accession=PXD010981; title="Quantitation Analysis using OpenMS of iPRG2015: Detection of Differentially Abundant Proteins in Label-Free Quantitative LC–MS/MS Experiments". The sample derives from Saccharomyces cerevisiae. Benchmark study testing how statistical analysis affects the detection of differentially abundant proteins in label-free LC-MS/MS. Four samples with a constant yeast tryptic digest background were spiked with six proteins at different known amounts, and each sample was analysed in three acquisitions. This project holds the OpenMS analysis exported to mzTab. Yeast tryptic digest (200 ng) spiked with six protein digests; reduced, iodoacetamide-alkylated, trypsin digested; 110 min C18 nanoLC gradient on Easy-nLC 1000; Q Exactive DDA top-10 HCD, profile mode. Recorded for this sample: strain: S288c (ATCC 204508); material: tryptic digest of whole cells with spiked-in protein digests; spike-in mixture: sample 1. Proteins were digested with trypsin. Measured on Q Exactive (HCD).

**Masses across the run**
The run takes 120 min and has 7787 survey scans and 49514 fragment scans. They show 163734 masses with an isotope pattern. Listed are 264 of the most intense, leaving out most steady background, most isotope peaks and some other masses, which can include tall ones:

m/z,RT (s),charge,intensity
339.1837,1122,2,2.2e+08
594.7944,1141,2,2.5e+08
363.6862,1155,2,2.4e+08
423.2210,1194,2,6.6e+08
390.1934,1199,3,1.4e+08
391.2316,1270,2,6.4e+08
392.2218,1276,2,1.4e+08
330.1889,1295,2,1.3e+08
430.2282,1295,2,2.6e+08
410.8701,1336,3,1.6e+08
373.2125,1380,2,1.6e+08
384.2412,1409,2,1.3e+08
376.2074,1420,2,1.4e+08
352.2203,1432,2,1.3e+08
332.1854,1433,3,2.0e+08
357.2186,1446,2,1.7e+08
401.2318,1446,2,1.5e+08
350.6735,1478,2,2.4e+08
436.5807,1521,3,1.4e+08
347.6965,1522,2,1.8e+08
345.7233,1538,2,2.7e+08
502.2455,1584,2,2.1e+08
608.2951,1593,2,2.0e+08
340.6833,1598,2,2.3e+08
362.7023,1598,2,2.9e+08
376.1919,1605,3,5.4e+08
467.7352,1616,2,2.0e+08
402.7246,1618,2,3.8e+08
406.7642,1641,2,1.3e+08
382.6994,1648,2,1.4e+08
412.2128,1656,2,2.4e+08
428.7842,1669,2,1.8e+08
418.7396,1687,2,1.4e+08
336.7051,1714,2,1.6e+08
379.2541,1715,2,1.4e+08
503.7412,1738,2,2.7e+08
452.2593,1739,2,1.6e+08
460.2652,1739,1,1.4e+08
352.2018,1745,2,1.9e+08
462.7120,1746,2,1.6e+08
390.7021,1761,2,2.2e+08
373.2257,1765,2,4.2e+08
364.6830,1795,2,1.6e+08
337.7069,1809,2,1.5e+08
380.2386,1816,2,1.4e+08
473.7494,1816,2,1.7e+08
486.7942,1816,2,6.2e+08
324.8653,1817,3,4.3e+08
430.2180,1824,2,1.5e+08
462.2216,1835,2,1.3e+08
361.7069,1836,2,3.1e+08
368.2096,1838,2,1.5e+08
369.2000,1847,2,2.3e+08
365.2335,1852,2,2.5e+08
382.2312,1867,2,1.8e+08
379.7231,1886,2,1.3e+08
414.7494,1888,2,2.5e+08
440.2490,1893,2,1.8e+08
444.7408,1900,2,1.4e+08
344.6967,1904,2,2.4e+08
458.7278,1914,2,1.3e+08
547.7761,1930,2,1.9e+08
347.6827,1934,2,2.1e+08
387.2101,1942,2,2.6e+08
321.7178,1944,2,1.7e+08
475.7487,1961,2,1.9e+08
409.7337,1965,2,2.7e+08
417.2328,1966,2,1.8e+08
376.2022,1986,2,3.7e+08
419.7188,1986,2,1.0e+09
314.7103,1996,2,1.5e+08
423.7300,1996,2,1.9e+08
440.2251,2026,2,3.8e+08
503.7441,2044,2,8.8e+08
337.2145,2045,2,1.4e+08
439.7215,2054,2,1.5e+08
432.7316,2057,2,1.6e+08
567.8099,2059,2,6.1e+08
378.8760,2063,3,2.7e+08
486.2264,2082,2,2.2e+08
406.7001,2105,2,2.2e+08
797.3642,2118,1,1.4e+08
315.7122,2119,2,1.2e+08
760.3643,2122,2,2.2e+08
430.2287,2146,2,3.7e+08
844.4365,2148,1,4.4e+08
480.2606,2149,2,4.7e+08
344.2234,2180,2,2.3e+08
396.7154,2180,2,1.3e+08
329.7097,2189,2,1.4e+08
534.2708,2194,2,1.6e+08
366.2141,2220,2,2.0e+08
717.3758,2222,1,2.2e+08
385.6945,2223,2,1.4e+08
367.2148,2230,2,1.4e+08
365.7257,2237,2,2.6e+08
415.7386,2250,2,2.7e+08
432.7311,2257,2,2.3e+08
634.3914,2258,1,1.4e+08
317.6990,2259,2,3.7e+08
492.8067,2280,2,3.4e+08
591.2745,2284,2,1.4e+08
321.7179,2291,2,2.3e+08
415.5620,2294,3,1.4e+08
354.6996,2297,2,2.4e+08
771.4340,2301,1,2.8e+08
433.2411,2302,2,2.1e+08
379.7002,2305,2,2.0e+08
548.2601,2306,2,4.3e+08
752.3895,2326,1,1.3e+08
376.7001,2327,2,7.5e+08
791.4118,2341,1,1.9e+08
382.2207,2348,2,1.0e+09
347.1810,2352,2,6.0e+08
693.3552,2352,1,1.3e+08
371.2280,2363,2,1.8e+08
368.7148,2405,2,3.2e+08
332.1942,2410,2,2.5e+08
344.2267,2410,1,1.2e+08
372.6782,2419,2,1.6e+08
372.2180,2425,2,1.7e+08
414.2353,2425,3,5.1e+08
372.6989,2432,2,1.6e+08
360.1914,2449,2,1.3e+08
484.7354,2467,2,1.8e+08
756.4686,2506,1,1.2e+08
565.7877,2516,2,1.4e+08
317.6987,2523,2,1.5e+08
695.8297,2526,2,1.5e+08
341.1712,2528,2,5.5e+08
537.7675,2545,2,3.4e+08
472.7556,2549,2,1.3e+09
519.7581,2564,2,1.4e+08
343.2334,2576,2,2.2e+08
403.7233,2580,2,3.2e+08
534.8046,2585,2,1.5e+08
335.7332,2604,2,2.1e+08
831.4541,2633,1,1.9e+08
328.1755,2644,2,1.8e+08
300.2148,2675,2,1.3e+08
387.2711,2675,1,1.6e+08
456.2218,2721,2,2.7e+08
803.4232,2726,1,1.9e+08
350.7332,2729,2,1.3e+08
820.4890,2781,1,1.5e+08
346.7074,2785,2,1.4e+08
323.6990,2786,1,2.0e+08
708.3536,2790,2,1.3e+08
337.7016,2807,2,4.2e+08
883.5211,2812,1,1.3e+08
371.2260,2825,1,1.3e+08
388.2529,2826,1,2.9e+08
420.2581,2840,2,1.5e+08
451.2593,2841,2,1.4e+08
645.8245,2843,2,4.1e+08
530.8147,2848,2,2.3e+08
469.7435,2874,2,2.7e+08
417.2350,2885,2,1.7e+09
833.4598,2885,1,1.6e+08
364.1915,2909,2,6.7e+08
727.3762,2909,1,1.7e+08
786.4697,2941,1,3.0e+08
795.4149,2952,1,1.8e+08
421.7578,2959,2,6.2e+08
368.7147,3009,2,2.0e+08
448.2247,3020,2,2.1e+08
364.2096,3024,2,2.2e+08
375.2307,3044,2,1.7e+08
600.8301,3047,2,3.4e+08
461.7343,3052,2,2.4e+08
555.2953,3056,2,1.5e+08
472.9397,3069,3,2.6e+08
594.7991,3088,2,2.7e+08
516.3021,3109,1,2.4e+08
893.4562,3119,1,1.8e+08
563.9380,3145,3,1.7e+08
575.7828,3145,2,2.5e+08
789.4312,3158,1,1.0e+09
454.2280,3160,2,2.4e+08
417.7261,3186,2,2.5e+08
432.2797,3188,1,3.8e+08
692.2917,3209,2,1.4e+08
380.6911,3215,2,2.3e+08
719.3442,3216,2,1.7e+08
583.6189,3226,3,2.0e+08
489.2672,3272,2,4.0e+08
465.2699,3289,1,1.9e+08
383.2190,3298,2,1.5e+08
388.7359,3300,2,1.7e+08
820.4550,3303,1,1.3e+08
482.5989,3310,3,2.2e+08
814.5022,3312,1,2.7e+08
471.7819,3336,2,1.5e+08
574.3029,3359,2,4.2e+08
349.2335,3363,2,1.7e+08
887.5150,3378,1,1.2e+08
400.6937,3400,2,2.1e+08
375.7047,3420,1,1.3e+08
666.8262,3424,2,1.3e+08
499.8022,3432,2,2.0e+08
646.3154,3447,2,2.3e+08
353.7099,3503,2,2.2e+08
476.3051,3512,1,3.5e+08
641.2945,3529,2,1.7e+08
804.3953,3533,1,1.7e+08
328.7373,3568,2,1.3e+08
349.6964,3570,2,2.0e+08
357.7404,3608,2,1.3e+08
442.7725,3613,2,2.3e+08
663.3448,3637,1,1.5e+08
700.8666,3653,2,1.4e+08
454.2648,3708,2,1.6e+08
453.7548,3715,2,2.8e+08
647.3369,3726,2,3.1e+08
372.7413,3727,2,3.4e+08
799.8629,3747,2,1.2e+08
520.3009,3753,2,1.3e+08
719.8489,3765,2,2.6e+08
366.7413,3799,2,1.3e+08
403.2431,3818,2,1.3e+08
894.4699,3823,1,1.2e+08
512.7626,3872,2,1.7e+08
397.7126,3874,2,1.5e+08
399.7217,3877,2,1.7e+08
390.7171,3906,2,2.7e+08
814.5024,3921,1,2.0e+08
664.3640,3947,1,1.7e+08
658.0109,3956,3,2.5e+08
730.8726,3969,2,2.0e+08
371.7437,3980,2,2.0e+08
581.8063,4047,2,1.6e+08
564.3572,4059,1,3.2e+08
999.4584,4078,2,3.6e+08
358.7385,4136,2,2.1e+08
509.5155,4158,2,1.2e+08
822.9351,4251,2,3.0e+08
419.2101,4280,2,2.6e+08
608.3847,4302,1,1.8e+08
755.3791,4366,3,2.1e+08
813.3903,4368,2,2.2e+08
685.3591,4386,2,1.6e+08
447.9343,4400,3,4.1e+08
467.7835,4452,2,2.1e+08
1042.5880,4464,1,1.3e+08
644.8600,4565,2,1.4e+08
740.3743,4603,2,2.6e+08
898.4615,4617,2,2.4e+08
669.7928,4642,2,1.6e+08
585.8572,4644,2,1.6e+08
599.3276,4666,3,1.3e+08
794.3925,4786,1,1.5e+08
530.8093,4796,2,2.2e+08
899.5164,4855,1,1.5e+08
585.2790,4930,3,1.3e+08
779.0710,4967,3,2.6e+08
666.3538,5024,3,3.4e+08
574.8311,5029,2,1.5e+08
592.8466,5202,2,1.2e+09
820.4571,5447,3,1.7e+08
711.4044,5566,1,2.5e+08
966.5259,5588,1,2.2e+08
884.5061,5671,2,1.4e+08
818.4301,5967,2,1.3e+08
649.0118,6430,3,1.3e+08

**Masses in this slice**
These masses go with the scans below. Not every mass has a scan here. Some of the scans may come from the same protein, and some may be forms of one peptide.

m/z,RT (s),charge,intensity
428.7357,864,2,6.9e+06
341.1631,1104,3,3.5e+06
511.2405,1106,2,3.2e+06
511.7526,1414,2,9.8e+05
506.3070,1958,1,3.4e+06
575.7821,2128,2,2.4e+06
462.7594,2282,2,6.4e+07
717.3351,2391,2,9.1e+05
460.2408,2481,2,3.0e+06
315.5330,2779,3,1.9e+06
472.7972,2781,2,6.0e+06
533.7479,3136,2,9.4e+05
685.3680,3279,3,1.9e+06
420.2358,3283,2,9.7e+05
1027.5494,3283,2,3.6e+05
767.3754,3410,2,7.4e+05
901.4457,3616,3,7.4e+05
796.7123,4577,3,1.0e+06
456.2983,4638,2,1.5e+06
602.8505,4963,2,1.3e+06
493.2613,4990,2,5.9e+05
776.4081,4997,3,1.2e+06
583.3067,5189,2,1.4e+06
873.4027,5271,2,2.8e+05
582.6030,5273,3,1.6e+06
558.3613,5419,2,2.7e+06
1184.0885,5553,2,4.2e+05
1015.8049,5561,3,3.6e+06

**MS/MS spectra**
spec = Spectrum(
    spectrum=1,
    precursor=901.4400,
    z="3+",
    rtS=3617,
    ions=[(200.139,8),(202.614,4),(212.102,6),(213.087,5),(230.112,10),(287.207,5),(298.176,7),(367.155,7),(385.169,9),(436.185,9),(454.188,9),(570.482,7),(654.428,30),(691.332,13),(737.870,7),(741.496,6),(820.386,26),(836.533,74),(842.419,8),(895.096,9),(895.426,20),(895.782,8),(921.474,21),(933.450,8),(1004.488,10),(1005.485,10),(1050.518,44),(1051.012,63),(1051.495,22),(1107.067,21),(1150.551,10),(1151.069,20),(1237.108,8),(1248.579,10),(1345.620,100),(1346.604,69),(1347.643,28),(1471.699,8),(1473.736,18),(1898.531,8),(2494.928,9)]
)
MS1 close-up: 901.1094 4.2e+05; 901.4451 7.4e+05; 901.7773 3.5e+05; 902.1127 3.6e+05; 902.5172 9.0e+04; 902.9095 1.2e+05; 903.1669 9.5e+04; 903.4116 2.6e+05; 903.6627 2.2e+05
Putative IDs: {"QTATSIGN(deam)SPVTAKPEDAIESASPSSR": "55%", "QTATSIGNSPVTAKPEDAIESASPSSR via the M+1 peak": "5%", "something unlisted": "40%"}
Either deamidation, or the instrument picked a heavier isotope.
Source protein: Multicopy suppressor of SEC21 protein 28 (MST28, P39552) (or a close relative), if the peptide is right
Peaks accounted for, taking the likeliest candidate: {"200.139": "internal-AK", "212.102": "b2-H2O", "213.087": "b2-NH3", "230.112": "b2", "298.176": "internal-PVT", "385.169": "b4-NH3", "691.332": "y7", "820.386": "y8", "895.426": "prec-H2O+++", "895.782": "prec-NH3+++", "921.474": "y18++", "933.450": "y9", "1004.488": "y10", "1005.485": "y10 iso1", "1051.012": "y21++", "1151.069": "y23++", "1237.108": "y25++", "1248.579": "y12", "1345.620": "y13", "1473.736": "y14"}

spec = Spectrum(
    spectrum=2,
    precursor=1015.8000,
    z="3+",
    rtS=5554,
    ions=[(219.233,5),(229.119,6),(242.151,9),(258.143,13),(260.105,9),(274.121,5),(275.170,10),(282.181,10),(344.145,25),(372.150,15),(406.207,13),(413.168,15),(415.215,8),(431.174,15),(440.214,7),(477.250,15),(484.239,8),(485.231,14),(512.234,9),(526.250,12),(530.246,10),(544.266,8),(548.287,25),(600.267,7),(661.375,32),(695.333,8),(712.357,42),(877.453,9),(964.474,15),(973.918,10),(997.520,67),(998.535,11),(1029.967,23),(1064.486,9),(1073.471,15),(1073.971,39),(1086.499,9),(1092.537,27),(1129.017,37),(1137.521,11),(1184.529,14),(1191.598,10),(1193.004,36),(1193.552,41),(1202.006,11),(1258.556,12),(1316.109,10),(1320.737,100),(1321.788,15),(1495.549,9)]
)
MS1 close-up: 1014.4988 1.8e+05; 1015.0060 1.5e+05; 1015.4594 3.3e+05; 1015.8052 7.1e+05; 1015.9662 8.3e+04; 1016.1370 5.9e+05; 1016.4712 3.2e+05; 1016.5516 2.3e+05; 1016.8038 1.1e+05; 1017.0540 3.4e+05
Putative IDs: {"VSLDDLQQSIEEDEDHVQSTDIAAMQK via the M+1 peak": "65%", "VSLDDLQ(deam)QSIEEDEDHVQSTDIAAMQK": "15%", "VSLDDLQQ(deam)SIEEDEDHVQSTDIAAMQK": "5%"}
Source protein: Elongation factor 1-beta (EFB1, P32471)
Peaks accounted for, taking the likeliest candidate: {"258.143": "y2-NH3", "274.121": "internal-AAM", "275.170": "y2", "282.181": "b3-H2O", "344.145": "internal-LDD", "406.207": "y3", "415.215": "b4", "431.174": "internal-SLDD", "477.250": "y4", "512.234": "b5-H2O", "530.246": "b5", "548.287": "y5", "661.375": "y6", "877.453": "y8", "964.474": "y9", "1029.967": "y18++", "1064.486": "y19-H2O++", "1073.471": "y19++", "1073.971": "y19++ iso1", "1092.537": "y10", "1129.017": "y20-NH3++", "1137.521": "y20++", "1191.598": "y11"}

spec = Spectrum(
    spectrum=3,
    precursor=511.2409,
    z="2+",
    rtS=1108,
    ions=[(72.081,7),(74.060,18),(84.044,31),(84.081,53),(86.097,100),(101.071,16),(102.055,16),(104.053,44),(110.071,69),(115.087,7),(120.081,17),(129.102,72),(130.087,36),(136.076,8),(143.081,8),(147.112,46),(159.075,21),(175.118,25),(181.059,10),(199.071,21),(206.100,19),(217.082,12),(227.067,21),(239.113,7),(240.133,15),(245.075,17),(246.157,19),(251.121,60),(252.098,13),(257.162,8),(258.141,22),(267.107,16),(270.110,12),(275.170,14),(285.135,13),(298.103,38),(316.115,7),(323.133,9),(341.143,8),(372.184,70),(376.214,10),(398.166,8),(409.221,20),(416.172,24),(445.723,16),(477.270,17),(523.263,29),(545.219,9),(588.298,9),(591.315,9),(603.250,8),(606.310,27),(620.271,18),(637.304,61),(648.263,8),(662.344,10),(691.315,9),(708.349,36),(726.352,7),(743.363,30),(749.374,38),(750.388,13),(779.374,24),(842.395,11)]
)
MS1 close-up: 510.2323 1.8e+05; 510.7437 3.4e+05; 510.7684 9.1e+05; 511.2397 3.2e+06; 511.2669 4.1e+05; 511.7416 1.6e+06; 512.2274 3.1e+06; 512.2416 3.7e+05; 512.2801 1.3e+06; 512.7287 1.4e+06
Putative IDs: {"MFHETTQK": "99%"}
Source protein: C-1-tetrahydrofolate synthase, cytoplasmic (ADE3, P07245)
Peaks accounted for: {"74.060": "imm(T)", "84.044": "imm(E-H2O)", "84.081": "imm(K-NH3)", "101.071": "imm(Q)", "102.055": "imm(E)", "104.053": "imm(M)", "110.071": "imm(H)", "120.081": "imm(F)", "129.102": "y1-H2O", "130.087": "y1-NH3", "147.112": "y1", "251.121": "a2", "257.162": "y2-H2O", "258.141": "y2-NH3", "275.170": "y2", "372.184": "y6++", "376.214": "y3", "398.166": "b3-H2O", "416.172": "b3", "445.723": "y7++", "477.270": "y4", "545.219": "b4", "588.298": "y5-H2O", "606.310": "y5", "726.352": "y6-NH3", "743.363": "y6"}
Probable co-eluting peptide: EDAANNYAR, charge 2, m/z 512.23; its peaks: y1 175.118, b2 245.075, y2 246.157, b3 316.115, y3 409.221, y4 523.263, y5 637.304, y7 779.374

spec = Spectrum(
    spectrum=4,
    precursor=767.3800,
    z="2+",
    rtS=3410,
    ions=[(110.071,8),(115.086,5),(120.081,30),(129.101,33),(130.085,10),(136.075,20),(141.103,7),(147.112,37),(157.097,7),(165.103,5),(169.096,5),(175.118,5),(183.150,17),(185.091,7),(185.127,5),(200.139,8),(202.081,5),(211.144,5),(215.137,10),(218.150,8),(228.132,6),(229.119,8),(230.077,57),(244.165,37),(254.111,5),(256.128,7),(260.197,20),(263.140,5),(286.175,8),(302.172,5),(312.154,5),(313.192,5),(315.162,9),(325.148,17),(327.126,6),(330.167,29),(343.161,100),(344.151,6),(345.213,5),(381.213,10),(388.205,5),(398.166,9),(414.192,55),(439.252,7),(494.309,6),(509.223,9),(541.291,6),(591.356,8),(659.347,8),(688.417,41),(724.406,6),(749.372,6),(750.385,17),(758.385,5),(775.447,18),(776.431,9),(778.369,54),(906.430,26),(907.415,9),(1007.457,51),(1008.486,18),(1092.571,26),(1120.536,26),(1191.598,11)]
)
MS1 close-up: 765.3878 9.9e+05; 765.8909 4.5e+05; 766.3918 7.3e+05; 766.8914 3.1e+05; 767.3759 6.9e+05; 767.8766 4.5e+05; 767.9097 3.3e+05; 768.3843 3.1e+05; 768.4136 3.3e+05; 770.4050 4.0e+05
Putative IDs: {"NDLAITGAPDNAYAK": "99%"}
Source protein: Protein CFT1 (CFT1, Q06632)
Peaks accounted for: {"129.101": "y1-H2O", "130.085": "y1-NH3", "136.075": "imm(Y)", "141.103": "internal-AP-CO", "147.112": "y1", "169.096": "internal-AP", "185.127": "internal-LA", "200.139": "y2-H2O", "202.081": "a2", "215.137": "internal-IT", "218.150": "y2", "229.119": "internal-DL", "230.077": "b2", "286.175": "internal-AIT", "315.162": "a3", "325.148": "b3-H2O", "343.161": "b3", "381.213": "y3", "398.166": "internal-APDN", "778.369": "y7", "906.430": "y9", "1191.598": "y12"}

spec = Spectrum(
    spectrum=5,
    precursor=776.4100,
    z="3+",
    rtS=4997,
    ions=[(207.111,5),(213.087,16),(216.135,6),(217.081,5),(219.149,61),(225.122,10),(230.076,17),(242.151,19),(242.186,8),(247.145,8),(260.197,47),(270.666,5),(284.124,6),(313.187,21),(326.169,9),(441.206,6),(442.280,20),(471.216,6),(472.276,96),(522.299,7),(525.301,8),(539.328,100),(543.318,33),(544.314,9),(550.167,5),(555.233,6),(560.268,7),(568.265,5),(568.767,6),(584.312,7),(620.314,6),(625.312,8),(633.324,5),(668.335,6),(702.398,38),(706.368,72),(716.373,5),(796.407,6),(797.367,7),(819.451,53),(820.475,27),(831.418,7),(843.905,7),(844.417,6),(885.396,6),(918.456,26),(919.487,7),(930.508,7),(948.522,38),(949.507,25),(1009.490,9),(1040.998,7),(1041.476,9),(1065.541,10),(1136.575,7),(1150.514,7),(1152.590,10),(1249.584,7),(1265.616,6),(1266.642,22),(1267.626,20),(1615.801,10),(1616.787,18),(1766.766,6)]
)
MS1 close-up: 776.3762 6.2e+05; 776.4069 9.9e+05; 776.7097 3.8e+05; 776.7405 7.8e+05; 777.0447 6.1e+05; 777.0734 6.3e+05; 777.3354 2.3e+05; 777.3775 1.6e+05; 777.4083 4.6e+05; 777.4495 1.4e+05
Putative IDs: {"IQDNLKPVDENLEIYAPDLK": "99%"}
Source protein: Glycerol-3-phosphate O-acyltransferase 2 (GPT2, P36148)
Peaks accounted for: {"213.087": "internal-PD", "225.122": "b2-NH3", "230.076": "internal-DN", "242.151": "b2", "242.186": "y2-H2O", "260.197": "y2", "284.124": "internal-APD", "326.169": "internal-PDL", "471.216": "b4", "472.276": "y4", "522.299": "y9-H2O++", "525.301": "y5-H2O", "543.318": "y5", "584.312": "b5", "625.312": "b11-NH3++", "706.368": "y6", "819.451": "y7", "919.487": "b16-H2O++", "930.508": "y8-H2O", "948.522": "y8", "1152.590": "b10", "1249.584": "b11-NH3", "1266.642": "b11", "1615.801": "y14"}

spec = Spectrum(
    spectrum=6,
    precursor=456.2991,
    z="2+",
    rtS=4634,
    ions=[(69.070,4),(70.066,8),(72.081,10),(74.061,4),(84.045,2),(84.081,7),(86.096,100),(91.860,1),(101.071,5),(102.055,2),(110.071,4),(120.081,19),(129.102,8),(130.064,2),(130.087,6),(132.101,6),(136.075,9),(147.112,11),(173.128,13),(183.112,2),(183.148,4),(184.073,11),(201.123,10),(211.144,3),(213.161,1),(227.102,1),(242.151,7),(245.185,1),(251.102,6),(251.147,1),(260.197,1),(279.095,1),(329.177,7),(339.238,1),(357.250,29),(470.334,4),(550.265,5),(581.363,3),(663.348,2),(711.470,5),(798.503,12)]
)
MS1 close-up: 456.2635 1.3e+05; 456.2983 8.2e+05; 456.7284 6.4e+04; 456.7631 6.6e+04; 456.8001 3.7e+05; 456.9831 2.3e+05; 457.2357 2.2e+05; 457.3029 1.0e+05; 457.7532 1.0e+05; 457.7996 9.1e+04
Putative IDs: {"ISLQIPIK": "99%"}
Source protein: Chromatin modification-related protein EAF3 (EAF3, Q12432)
Peaks accounted for: {"70.066": "imm(P)", "84.045": "imm(Q-NH3)", "84.081": "imm(K-NH3)", "86.096": "imm(L/I)", "101.071": "imm(Q)", "129.102": "y1-H2O", "130.087": "y1-NH3", "147.112": "y1", "173.128": "a2", "183.112": "b2-H2O", "183.148": "internal-IP-CO", "201.123": "b2", "211.144": "internal-IP", "242.151": "internal-LQ", "260.197": "y2", "339.238": "y3-H2O", "357.250": "y3", "470.334": "y4", "581.363": "y5-NH3", "711.470": "y6", "798.503": "y7"}

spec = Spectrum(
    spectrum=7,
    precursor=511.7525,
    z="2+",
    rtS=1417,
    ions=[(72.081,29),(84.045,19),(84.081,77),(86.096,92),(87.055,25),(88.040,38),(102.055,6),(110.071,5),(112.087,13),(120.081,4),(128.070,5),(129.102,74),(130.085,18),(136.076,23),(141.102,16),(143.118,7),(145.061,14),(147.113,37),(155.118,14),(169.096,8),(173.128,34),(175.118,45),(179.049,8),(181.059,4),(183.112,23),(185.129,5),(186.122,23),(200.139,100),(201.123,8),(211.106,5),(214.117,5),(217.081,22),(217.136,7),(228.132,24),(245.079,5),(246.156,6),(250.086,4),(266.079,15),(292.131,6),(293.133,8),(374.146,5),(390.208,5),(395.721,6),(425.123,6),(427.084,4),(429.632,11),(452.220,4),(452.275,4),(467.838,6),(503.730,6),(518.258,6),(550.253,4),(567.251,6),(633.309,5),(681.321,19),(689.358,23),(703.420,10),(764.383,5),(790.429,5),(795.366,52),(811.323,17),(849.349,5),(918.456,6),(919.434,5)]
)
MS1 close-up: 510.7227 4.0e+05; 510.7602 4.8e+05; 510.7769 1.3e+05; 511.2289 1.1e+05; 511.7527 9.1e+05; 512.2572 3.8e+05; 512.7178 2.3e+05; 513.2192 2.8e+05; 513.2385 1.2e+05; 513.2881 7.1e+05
Putative IDs: {"NINYQSQR": "95%"}
Source protein: Casein kinase I homolog 3 (YCK3, P39962)
Peaks accounted for: {"84.045": "imm(Q-NH3)", "86.096": "imm(L/I)", "87.055": "a1", "112.087": "imm(R-NH3)", "136.076": "imm(Y)", "175.118": "y1", "200.139": "a2", "211.106": "b2-NH3", "228.132": "b2", "390.208": "y3", "518.258": "y4", "633.309": "b5", "681.321": "y5", "795.366": "y6"}

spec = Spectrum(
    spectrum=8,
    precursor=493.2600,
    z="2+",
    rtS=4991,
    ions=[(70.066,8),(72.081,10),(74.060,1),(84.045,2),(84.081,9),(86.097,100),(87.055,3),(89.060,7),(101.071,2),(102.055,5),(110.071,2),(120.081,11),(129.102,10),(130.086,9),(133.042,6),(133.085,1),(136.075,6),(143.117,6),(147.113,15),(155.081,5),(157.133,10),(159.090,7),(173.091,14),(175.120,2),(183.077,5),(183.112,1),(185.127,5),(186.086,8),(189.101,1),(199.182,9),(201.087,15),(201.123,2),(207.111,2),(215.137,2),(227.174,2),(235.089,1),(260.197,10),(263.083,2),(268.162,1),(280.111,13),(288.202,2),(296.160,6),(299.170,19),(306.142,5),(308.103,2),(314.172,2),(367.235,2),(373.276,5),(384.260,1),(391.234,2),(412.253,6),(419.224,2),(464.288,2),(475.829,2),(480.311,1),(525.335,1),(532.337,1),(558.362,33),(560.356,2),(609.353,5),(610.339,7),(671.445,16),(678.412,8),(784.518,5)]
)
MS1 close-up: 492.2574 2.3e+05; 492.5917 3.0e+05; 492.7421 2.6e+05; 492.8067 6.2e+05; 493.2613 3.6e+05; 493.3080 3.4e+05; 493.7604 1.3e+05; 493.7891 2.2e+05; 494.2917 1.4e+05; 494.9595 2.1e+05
Putative IDs: {"C(cam)FLTGFIK": "40%", "something unlisted": "60%"}
Source protein: Probable ATP-dependent RNA helicase DHR2 (DHR2, P36009), if the peptide is right
Peaks accounted for: {"74.060": "imm(T)", "84.081": "imm(K-NH3)", "86.097": "imm(L/I)", "120.081": "imm(F)", "129.102": "y1-H2O", "130.086": "y1-NH3", "133.042": "a1", "147.113": "y1", "260.197": "y2", "280.111": "a2", "306.142": "internal-TGF", "308.103": "b2", "464.288": "y4", "678.412": "y6"}

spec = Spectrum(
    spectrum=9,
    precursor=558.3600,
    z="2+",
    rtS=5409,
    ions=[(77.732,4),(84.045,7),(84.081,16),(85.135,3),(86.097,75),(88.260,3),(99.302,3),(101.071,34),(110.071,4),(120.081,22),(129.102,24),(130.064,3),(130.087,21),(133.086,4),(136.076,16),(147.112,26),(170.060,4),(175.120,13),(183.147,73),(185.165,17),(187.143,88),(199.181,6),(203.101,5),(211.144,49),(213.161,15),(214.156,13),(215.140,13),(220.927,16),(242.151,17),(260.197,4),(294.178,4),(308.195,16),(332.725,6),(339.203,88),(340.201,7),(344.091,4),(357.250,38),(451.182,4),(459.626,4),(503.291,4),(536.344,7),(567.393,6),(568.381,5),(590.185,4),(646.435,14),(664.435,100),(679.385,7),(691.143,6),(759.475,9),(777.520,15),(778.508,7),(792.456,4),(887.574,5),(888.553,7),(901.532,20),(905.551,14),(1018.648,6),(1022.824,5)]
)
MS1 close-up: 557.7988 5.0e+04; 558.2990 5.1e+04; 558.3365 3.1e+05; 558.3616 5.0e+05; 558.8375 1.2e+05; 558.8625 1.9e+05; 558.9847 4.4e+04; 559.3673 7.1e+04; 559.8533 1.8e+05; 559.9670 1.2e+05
Putative IDs: {"PLQIPPLPLK": "99%"}
Source protein: C-1-tetrahydrofolate synthase, cytoplasmic (ADE3, P07245)
Peaks accounted for: {"84.045": "imm(Q-NH3)", "84.081": "imm(K-NH3)", "86.097": "imm(L/I)", "101.071": "imm(Q)", "129.102": "y1-H2O", "130.087": "y1-NH3", "147.112": "y1", "183.147": "a2", "211.144": "b2", "214.156": "internal-LQ-CO", "242.151": "internal-LQ", "260.197": "y2", "308.195": "internal-IPP", "332.725": "y6++", "339.203": "b3", "357.250": "y3", "567.393": "y5", "664.435": "y6", "759.475": "b7", "777.520": "y7", "888.553": "y8-NH3"}

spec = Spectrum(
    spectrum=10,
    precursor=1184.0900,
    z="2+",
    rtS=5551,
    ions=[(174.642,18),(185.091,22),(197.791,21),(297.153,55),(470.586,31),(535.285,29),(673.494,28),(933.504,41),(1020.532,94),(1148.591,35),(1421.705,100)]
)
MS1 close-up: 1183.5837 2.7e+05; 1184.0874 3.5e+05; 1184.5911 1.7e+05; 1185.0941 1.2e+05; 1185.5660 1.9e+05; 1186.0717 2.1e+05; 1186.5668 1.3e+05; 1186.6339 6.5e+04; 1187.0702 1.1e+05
Putative IDs: {"TSPSPAQLYSWQSPTLSFSGPK via the M+1 peak": "60%", "something unlisted": "40%"}
Source protein: BEM1-interacting protein 2 (BOI2, P39969), if the peptide is right
Peaks accounted for: {"185.091": "internal-SP", "297.153": "internal-PAQ", "535.285": "y5", "933.504": "y9", "1020.532": "y10", "1148.591": "y11", "1421.705": "y13"}

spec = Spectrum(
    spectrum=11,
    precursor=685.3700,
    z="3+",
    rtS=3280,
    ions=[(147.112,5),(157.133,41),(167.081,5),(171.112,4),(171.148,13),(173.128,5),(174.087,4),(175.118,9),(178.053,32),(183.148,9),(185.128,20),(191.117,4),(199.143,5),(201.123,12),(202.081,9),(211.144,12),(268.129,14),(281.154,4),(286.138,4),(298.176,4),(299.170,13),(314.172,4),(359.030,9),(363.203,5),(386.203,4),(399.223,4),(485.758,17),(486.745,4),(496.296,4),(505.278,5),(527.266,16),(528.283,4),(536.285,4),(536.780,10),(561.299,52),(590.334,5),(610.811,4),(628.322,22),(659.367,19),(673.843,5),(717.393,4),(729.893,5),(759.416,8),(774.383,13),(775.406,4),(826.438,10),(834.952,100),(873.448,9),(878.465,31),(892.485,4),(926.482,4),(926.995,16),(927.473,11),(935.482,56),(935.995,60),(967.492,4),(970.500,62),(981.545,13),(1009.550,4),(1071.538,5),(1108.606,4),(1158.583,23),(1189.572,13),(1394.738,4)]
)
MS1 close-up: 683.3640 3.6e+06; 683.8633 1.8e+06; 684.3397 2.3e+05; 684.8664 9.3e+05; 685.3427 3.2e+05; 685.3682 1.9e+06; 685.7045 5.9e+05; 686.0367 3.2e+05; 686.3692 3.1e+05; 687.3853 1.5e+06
Putative IDs: {"AINSPIIRPSSSNGVPTTSR": "99%"}
Source protein: Protein SPA2 (SPA2, P23201)
Peaks accounted for: {"157.133": "a2", "174.087": "internal-NS-CO", "175.118": "y1", "183.148": "internal-PI-CO", "185.128": "b2", "202.081": "internal-NS", "211.144": "internal-PI", "281.154": "y5++", "298.176": "internal-SPI", "299.170": "b3", "363.203": "y3", "386.203": "b4", "399.223": "internal-VPTT", "561.299": "y5", "717.393": "y7", "729.893": "y14++", "826.438": "y16-NH3++", "834.952": "y16++", "878.465": "y17++", "926.482": "y18-H2O++", "926.995": "y18-NH3++", "935.482": "y18++", "1189.572": "y12", "1394.738": "b14"}

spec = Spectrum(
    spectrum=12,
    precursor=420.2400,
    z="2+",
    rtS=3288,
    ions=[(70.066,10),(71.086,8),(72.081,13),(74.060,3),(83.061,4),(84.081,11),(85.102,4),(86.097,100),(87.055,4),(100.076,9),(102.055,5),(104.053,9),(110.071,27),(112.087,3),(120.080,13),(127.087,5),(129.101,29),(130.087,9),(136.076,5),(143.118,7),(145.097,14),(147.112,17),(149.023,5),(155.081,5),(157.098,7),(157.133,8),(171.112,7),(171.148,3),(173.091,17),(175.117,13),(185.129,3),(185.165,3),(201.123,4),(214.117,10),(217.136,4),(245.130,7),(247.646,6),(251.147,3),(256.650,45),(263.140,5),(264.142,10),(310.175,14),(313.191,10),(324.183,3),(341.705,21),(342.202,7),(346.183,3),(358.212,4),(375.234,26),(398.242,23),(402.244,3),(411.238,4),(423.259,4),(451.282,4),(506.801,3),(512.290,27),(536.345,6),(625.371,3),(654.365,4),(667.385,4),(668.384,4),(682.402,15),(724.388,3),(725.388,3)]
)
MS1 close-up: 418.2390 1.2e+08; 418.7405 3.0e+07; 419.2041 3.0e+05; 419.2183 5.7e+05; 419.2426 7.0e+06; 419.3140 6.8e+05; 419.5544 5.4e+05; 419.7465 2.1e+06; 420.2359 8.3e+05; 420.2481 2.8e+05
Putative IDs: {"ATMLLYK": "90%"}
Source protein: RNA exonuclease 4 (REX4, Q08237)
Peaks accounted for: {"74.060": "imm(T)", "84.081": "imm(K-NH3)", "86.097": "imm(L/I)", "104.053": "imm(M)", "129.101": "y1-H2O", "130.087": "y1-NH3", "136.076": "imm(Y)", "145.097": "a2", "147.112": "y1", "155.081": "b2-H2O", "173.091": "b2", "310.175": "y2", "358.212": "internal-MLL", "411.238": "prec-H2O++", "423.259": "y3", "512.290": "b5-H2O", "536.345": "y4", "667.385": "y5"}

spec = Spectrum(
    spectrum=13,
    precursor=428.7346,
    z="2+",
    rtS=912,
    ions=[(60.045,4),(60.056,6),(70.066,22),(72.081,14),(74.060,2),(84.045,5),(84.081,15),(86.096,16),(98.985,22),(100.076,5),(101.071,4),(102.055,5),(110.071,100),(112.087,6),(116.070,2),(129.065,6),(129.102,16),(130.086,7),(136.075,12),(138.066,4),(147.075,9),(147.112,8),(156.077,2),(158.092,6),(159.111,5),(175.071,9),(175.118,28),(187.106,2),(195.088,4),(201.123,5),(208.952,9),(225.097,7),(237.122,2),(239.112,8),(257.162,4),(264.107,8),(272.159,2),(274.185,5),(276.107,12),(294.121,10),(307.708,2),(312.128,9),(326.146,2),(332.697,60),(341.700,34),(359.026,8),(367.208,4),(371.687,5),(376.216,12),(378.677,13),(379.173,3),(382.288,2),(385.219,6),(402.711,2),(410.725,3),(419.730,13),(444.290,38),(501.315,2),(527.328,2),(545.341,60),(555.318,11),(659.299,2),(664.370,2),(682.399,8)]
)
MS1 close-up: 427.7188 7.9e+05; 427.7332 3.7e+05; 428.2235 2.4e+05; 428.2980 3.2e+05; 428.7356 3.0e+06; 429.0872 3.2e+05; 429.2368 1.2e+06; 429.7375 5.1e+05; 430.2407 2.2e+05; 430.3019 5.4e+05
Putative IDs: {"SSHTGLVR": "99%"}
Source protein: Small ribosomal subunit protein uS14B (RPS29B, P41058)
Peaks accounted for: {"60.045": "a1", "72.081": "imm(V)", "74.060": "imm(T)", "86.096": "imm(L/I)", "110.071": "imm(H)", "112.087": "imm(R-NH3)", "147.075": "a2", "158.092": "y1-NH3", "175.071": "b2", "175.118": "y1", "225.097": "internal-SH", "239.112": "internal-HT", "257.162": "y2-NH3", "272.159": "internal-TGL", "274.185": "y2", "294.121": "b3-H2O", "312.128": "b3", "326.146": "internal-SHT", "332.697": "y6-H2O++", "341.700": "y6++", "376.216": "y7-H2O++", "385.219": "y7++", "419.730": "prec-H2O++", "444.290": "y4", "527.328": "y5-H2O", "545.341": "y5", "682.399": "y6"}

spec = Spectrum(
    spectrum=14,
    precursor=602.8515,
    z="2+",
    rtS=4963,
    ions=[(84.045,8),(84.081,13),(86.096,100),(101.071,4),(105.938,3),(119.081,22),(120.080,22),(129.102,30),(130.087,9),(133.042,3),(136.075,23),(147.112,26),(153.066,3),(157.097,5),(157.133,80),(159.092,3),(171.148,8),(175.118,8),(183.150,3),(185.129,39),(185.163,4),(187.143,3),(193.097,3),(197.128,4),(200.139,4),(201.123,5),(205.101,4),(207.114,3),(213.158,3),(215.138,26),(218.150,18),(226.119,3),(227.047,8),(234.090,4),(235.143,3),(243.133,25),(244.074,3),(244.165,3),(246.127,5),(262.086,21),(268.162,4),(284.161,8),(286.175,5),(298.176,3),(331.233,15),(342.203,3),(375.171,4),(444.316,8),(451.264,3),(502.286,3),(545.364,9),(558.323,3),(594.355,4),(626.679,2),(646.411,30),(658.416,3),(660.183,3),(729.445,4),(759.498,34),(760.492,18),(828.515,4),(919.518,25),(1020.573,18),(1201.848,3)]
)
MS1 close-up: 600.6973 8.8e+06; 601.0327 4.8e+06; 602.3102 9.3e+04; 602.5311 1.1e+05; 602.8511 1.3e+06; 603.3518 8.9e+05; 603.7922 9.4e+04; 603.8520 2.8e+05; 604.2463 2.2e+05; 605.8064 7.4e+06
Putative IDs: {"ALTC(cam)LTTILAK": "99%"}
Source protein: DNA repair/transcription protein MET18/MMS19 (MET18, P40469)
Peaks accounted for: {"84.081": "imm(K-NH3)", "86.096": "imm(L/I)", "129.102": "y1-H2O", "130.087": "y1-NH3", "133.042": "imm(C(cam))", "147.112": "y1", "157.133": "a2", "185.129": "b2", "187.143": "internal-LT-CO", "197.128": "internal-LT-H2O", "200.139": "y2-H2O", "201.123": "y2-NH3", "215.138": "internal-LT", "218.150": "y2", "234.090": "internal-TC(cam)-CO", "244.074": "internal-TC(cam)-H2O", "262.086": "internal-TC(cam)", "268.162": "b3-H2O", "286.175": "b3", "331.233": "y3", "375.171": "internal-LTC(cam)", "444.316": "y4", "451.264": "y8-H2O++", "545.364": "y5", "558.323": "y10-H2O++", "646.411": "y6", "759.498": "y7", "919.518": "y8", "1020.573": "y9"}

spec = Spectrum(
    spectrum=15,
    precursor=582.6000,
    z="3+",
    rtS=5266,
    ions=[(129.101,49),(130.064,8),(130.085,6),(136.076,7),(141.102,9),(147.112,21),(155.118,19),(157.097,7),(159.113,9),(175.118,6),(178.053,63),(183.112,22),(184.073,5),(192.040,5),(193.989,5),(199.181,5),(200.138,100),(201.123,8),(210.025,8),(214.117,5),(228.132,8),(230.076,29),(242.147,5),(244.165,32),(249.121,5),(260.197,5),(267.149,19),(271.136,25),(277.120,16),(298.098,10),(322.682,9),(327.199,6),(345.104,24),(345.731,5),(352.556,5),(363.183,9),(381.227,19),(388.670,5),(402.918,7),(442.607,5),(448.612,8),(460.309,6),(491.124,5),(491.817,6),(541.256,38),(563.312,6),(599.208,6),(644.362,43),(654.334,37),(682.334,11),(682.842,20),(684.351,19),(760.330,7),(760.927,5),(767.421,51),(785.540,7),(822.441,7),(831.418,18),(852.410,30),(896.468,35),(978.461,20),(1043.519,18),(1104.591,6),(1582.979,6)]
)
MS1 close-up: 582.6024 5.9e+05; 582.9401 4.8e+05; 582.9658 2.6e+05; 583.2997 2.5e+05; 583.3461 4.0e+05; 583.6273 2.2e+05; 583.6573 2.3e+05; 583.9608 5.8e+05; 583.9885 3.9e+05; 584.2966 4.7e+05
Putative IDs: {"NINDDMFELLC(cam)HPK": "90%"}
Source protein: Pre-rRNA-processing protein RIX1 (RIX1, P38883)
Peaks accounted for: {"129.101": "y1-H2O", "130.085": "y1-NH3", "147.112": "y1", "200.138": "a2", "228.132": "b2", "244.165": "y2", "271.136": "y4++", "345.104": "internal-NDD", "381.227": "y3", "541.256": "y4", "654.334": "y5", "767.421": "y6", "896.468": "y7", "1043.519": "y8"}

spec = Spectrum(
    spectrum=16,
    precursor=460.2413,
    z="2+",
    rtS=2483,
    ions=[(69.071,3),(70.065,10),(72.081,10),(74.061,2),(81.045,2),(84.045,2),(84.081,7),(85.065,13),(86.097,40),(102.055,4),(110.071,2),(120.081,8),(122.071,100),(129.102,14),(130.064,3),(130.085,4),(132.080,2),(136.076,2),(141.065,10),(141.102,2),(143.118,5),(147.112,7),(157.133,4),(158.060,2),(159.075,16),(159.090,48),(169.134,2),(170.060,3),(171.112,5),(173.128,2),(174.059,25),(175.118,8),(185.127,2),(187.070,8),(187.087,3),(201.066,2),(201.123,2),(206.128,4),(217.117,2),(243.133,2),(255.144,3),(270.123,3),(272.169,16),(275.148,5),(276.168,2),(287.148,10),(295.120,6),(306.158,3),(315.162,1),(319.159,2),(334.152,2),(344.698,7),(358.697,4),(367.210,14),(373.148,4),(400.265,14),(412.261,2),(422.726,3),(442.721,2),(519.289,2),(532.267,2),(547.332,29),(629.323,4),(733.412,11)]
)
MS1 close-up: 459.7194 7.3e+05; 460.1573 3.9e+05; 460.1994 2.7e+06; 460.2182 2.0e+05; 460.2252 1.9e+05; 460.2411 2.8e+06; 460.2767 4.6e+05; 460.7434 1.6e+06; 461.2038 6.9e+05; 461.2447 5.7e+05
Putative IDs: {"GEWFKPR": "99%"}
Source protein: C-1-tetrahydrofolate synthase, cytoplasmic (ADE3, P07245)
Peaks accounted for: {"70.065": "imm(P)", "84.045": "imm(E-H2O)", "84.081": "imm(K-NH3)", "102.055": "imm(E)", "120.081": "imm(F)", "159.075": "a2", "159.090": "imm(W)", "175.118": "y1", "187.070": "b2", "255.144": "y2-NH3", "272.169": "y2", "358.697": "y5-NH3++", "367.210": "y5++", "373.148": "b3", "400.265": "y3", "422.726": "y6-H2O++", "547.332": "y4", "733.412": "y5"}

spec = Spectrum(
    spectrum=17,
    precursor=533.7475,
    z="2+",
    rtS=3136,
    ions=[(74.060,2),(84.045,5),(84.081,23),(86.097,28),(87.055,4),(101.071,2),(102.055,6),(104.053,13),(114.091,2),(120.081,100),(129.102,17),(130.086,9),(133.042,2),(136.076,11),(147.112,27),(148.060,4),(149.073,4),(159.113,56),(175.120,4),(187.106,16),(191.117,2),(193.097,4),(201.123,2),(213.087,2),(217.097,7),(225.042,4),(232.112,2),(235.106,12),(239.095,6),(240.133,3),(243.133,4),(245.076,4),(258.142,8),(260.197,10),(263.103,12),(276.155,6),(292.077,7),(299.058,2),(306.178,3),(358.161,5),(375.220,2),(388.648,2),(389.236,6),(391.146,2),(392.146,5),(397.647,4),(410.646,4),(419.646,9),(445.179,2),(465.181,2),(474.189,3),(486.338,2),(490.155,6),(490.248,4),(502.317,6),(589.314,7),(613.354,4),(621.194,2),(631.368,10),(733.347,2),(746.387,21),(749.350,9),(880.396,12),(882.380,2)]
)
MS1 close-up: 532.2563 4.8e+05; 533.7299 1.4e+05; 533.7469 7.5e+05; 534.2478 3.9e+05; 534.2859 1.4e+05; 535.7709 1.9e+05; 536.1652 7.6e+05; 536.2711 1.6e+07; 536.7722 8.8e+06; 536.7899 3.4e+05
Putative IDs: {"SVMC(cam)VDDIK": "99%"}
Source protein: Protein CFT1 (CFT1, Q06632)
Peaks accounted for: {"84.081": "imm(K-NH3)", "86.097": "imm(L/I)", "104.053": "imm(M)", "129.102": "y1-H2O", "130.086": "y1-NH3", "133.042": "imm(C(cam))", "147.112": "y1", "159.113": "a2", "187.106": "b2", "260.197": "y2", "375.220": "y3", "391.146": "internal-VMC(cam)", "490.155": "internal-C(cam)VDD", "490.248": "y4", "589.314": "y5", "749.350": "y6", "880.396": "y7"}

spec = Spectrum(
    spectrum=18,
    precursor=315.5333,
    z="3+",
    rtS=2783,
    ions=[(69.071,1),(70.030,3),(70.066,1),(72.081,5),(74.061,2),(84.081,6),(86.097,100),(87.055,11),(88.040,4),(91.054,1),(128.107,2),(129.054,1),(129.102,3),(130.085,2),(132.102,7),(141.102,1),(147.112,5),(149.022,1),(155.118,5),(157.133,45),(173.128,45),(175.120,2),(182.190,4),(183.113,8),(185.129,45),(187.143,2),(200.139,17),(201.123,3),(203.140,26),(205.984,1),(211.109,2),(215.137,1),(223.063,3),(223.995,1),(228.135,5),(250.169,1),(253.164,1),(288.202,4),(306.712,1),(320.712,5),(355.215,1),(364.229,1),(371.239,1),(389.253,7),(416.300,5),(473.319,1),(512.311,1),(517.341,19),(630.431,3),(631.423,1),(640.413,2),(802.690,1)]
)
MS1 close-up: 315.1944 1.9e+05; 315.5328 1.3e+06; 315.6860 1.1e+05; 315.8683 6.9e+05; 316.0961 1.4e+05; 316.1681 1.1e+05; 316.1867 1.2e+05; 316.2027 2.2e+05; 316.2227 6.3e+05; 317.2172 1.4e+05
Putative IDs: {"SLNLTLRK": "95%"}
Source protein: Isocitrate dehydrogenase [NAD] subunit 2, mitochondrial (IDH2, P28241)
Peaks accounted for: {"74.061": "y1++", "84.081": "imm(K-NH3)", "86.097": "imm(L/I)", "87.055": "imm(N)", "129.102": "y1-H2O", "130.085": "y1-NH3", "147.112": "y1", "173.128": "a2", "183.113": "b2-H2O", "187.143": "internal-LT-CO", "200.139": "y3-NH3++", "201.123": "b2", "215.137": "internal-LT", "228.135": "internal-LN", "250.169": "y4-H2O++", "306.712": "y5-H2O++", "364.229": "y6-NH3++", "371.239": "internal-TLR", "416.300": "y3", "517.341": "y4", "630.431": "y5"}

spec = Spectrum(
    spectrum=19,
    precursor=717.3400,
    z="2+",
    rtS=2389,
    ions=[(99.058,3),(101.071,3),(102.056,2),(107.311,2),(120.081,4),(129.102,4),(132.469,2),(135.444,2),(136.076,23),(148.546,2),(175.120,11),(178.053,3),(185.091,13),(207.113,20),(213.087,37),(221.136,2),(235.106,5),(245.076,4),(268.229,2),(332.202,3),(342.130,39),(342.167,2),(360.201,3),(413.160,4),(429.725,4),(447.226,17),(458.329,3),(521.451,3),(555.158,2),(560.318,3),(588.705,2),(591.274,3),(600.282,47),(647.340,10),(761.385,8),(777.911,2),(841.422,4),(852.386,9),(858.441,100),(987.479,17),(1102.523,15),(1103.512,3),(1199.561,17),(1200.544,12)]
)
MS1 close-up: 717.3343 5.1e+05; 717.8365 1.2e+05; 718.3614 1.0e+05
Putative IDs: {"YAPDEPNSLSGQR": "90%"}
Source protein: Protein CFT1 (CFT1, Q06632)
Peaks accounted for: {"101.071": "imm(Q)", "102.056": "imm(E)", "136.076": "imm(Y)", "175.120": "y1", "185.091": "internal-PD-CO", "207.113": "a2", "213.087": "internal-PD", "235.106": "b2", "245.076": "internal-DE", "342.130": "internal-PDE", "360.201": "y3", "429.725": "y8++", "447.226": "y4", "560.318": "y5", "591.274": "y11-H2O++", "600.282": "y11++", "647.340": "y6", "761.385": "y7", "841.422": "y8-NH3", "858.441": "y8", "987.479": "y9", "1102.523": "y10", "1199.561": "y11"}

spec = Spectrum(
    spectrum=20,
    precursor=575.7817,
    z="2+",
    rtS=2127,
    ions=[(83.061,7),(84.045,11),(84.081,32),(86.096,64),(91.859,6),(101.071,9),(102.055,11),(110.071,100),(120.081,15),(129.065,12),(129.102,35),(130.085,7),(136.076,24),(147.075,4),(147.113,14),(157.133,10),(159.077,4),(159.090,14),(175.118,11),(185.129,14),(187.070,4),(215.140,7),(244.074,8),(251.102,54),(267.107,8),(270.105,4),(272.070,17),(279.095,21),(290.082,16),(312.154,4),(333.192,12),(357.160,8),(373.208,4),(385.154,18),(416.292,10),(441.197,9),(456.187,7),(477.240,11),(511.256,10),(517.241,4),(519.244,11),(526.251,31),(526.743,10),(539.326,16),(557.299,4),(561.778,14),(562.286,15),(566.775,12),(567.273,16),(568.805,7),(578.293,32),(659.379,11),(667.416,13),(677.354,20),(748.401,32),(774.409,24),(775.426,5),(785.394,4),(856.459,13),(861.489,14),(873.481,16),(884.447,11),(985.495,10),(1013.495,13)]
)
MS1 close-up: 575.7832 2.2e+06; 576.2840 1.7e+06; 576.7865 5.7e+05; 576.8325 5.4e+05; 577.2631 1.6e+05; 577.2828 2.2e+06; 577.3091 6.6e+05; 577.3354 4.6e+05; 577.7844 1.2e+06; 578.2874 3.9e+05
Putative IDs: {"EC(cam)IAVTSASGR": "90%"}
Source protein: Phosphatidate cytidylyltransferase (CDS1, P38221)
Peaks accounted for: {"84.045": "imm(E-H2O)", "86.096": "imm(L/I)", "102.055": "a1", "175.118": "y1", "272.070": "b2-H2O", "290.082": "b2", "385.154": "b3-H2O", "456.187": "b4-H2O", "477.240": "y5", "511.256": "y10++", "566.775": "prec-H2O++", "567.273": "prec-NH3++", "578.293": "y6", "677.354": "y7", "748.401": "y8", "861.489": "y9"}

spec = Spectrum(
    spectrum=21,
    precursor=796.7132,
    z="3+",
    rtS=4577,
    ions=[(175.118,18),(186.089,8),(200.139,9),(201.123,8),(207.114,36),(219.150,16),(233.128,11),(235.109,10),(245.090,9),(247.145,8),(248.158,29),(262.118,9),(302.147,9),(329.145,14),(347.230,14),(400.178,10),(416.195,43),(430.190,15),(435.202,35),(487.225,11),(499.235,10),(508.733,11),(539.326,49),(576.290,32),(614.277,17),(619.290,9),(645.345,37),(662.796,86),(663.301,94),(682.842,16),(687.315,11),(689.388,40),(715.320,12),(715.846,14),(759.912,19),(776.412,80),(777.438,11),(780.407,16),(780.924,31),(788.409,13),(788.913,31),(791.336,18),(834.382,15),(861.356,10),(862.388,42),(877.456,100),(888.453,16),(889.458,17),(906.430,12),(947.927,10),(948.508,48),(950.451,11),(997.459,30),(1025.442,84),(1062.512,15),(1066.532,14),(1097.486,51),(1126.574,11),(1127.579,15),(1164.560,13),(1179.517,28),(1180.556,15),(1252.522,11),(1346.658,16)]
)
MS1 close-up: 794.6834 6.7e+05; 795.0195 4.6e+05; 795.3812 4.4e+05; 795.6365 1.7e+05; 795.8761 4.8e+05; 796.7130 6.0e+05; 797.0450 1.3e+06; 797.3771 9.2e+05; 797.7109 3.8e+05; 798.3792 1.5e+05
Putative IDs: {"FSGGQTHFYPGFNATSLNDVTK": "99%"}
Source protein: SED5-binding protein 2 (SFB2, P53953)
Peaks accounted for: {"207.114": "a2", "235.109": "b2", "248.158": "y2", "302.147": "internal-PGF", "329.145": "internal-NDV", "347.230": "y3", "416.195": "internal-PGFN", "430.190": "internal-SLND", "576.290": "y5", "689.388": "y6", "715.320": "b7", "776.412": "y7", "862.388": "b8", "877.456": "y8", "948.508": "y9", "997.459": "a9", "1025.442": "b9", "1179.517": "b11", "1346.658": "y13-NH3"}

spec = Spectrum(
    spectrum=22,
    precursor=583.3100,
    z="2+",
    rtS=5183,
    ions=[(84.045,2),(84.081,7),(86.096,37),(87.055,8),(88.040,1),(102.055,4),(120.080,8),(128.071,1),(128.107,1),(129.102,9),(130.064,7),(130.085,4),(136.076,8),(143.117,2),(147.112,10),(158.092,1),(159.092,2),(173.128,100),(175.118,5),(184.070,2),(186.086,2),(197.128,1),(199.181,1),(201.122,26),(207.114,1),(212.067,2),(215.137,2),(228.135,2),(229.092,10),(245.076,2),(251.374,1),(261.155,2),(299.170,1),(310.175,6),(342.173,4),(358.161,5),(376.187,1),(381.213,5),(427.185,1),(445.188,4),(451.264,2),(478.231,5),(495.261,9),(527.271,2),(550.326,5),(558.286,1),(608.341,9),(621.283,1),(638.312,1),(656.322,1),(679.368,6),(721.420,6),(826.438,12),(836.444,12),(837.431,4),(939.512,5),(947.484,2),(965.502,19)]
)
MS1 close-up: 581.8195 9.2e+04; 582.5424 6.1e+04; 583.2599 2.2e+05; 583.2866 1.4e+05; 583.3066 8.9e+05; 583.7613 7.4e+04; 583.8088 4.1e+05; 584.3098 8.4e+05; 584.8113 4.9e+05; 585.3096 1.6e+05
Putative IDs: {"SLEDILNAYK": "99%"}
Source protein: SED5-binding protein 2 (SFB2, P53953)
Peaks accounted for: {"84.045": "imm(E-H2O)", "84.081": "imm(K-NH3)", "86.096": "imm(L/I)", "87.055": "imm(N)", "88.040": "imm(D)", "102.055": "imm(E)", "129.102": "y1-H2O", "130.085": "y1-NH3", "136.076": "imm(Y)", "147.112": "y1", "158.092": "internal-NA-CO", "173.128": "a2", "186.086": "internal-NA", "201.122": "b2", "228.135": "internal-LN", "245.076": "internal-ED", "299.170": "internal-LNA", "310.175": "y2", "358.161": "internal-LED", "381.213": "y3", "427.185": "b4-H2O", "445.188": "b4", "478.231": "y4-NH3", "495.261": "y4", "558.286": "b5", "608.341": "y5", "721.420": "y6", "836.444": "y7", "947.484": "y8-H2O", "965.502": "y8"}

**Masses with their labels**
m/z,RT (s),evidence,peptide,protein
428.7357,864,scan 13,SSHTGLVR,RPS29B
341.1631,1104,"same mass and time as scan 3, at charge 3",MFHETTQK,ADE3
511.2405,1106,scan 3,MFHETTQK,ADE3
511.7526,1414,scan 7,NINYQSQR,YCK3
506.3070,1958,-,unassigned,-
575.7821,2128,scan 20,EC(cam)IAVTSASGR,CDS1
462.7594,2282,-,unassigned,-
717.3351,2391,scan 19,YAPDEPNSLSGQR,CFT1
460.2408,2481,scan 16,GEWFKPR,ADE3
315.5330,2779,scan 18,SLNLTLRK,IDH2
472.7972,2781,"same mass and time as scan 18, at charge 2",SLNLTLRK,IDH2
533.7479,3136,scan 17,SVMC(cam)VDDIK,CFT1
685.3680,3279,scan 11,AINSPIIRPSSSNGVPTTSR,SPA2
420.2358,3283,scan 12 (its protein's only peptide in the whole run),ATMLLYK,REX4 (rests on one peptide)
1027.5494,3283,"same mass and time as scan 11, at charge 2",AINSPIIRPSSSNGVPTTSR,SPA2
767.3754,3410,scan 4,NDLAITGAPDNAYAK,CFT1
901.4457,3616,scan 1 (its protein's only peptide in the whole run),QTATSIGN(deam)SPVTAKPEDAIESASPSSR (uncertain),"MST28 (or a close relative), if the peptide is right (rests on one peptide)"
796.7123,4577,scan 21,FSGGQTHFYPGFNATSLNDVTK,SFB2
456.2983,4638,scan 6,ISLQIPIK,EAF3
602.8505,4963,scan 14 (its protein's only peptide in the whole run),ALTC(cam)LTTILAK,MET18 (rests on one peptide)
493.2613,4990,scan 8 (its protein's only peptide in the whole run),C(cam)FLTGFIK (only a guess),"DHR2, if the peptide is right (rests on one peptide)"
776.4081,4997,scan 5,IQDNLKPVDENLEIYAPDLK,GPT2
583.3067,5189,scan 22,SLEDILNAYK,SFB2
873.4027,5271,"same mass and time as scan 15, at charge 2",NINDDMFELLC(cam)HPK,RIX1
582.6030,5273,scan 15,NINDDMFELLC(cam)HPK,RIX1
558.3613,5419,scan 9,PLQIPPLPLK,ADE3
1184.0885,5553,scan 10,TSPSPAQLYSWQSPTLSFSGPK via the M+1 peak (uncertain),"BOI2, if the peptide is right"
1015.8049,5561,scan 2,VSLDDLQQSIEEDEDHVQSTDIAAMQK via the M+1 peak (modification uncertain),EFB1

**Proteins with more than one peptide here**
- Scans 3, 9 and 16: 3 peptides of C-1-tetrahydrofolate synthase, cytoplasmic (ADE3, P07245). These scans cover residues 221-227, 306-315 and 468-475 of its 946 residues.
- Scans 4, 17 and 19: 3 peptides of Protein CFT1 (CFT1, Q06632). These scans cover residues 828-842, 901-909 and 1199-1211 of its 1357 residues.
- Scans 21 and 22: 2 peptides of SED5-binding protein 2 (SFB2, P53953). These scans cover residues 474-495 and 634-643 of its 876 residues.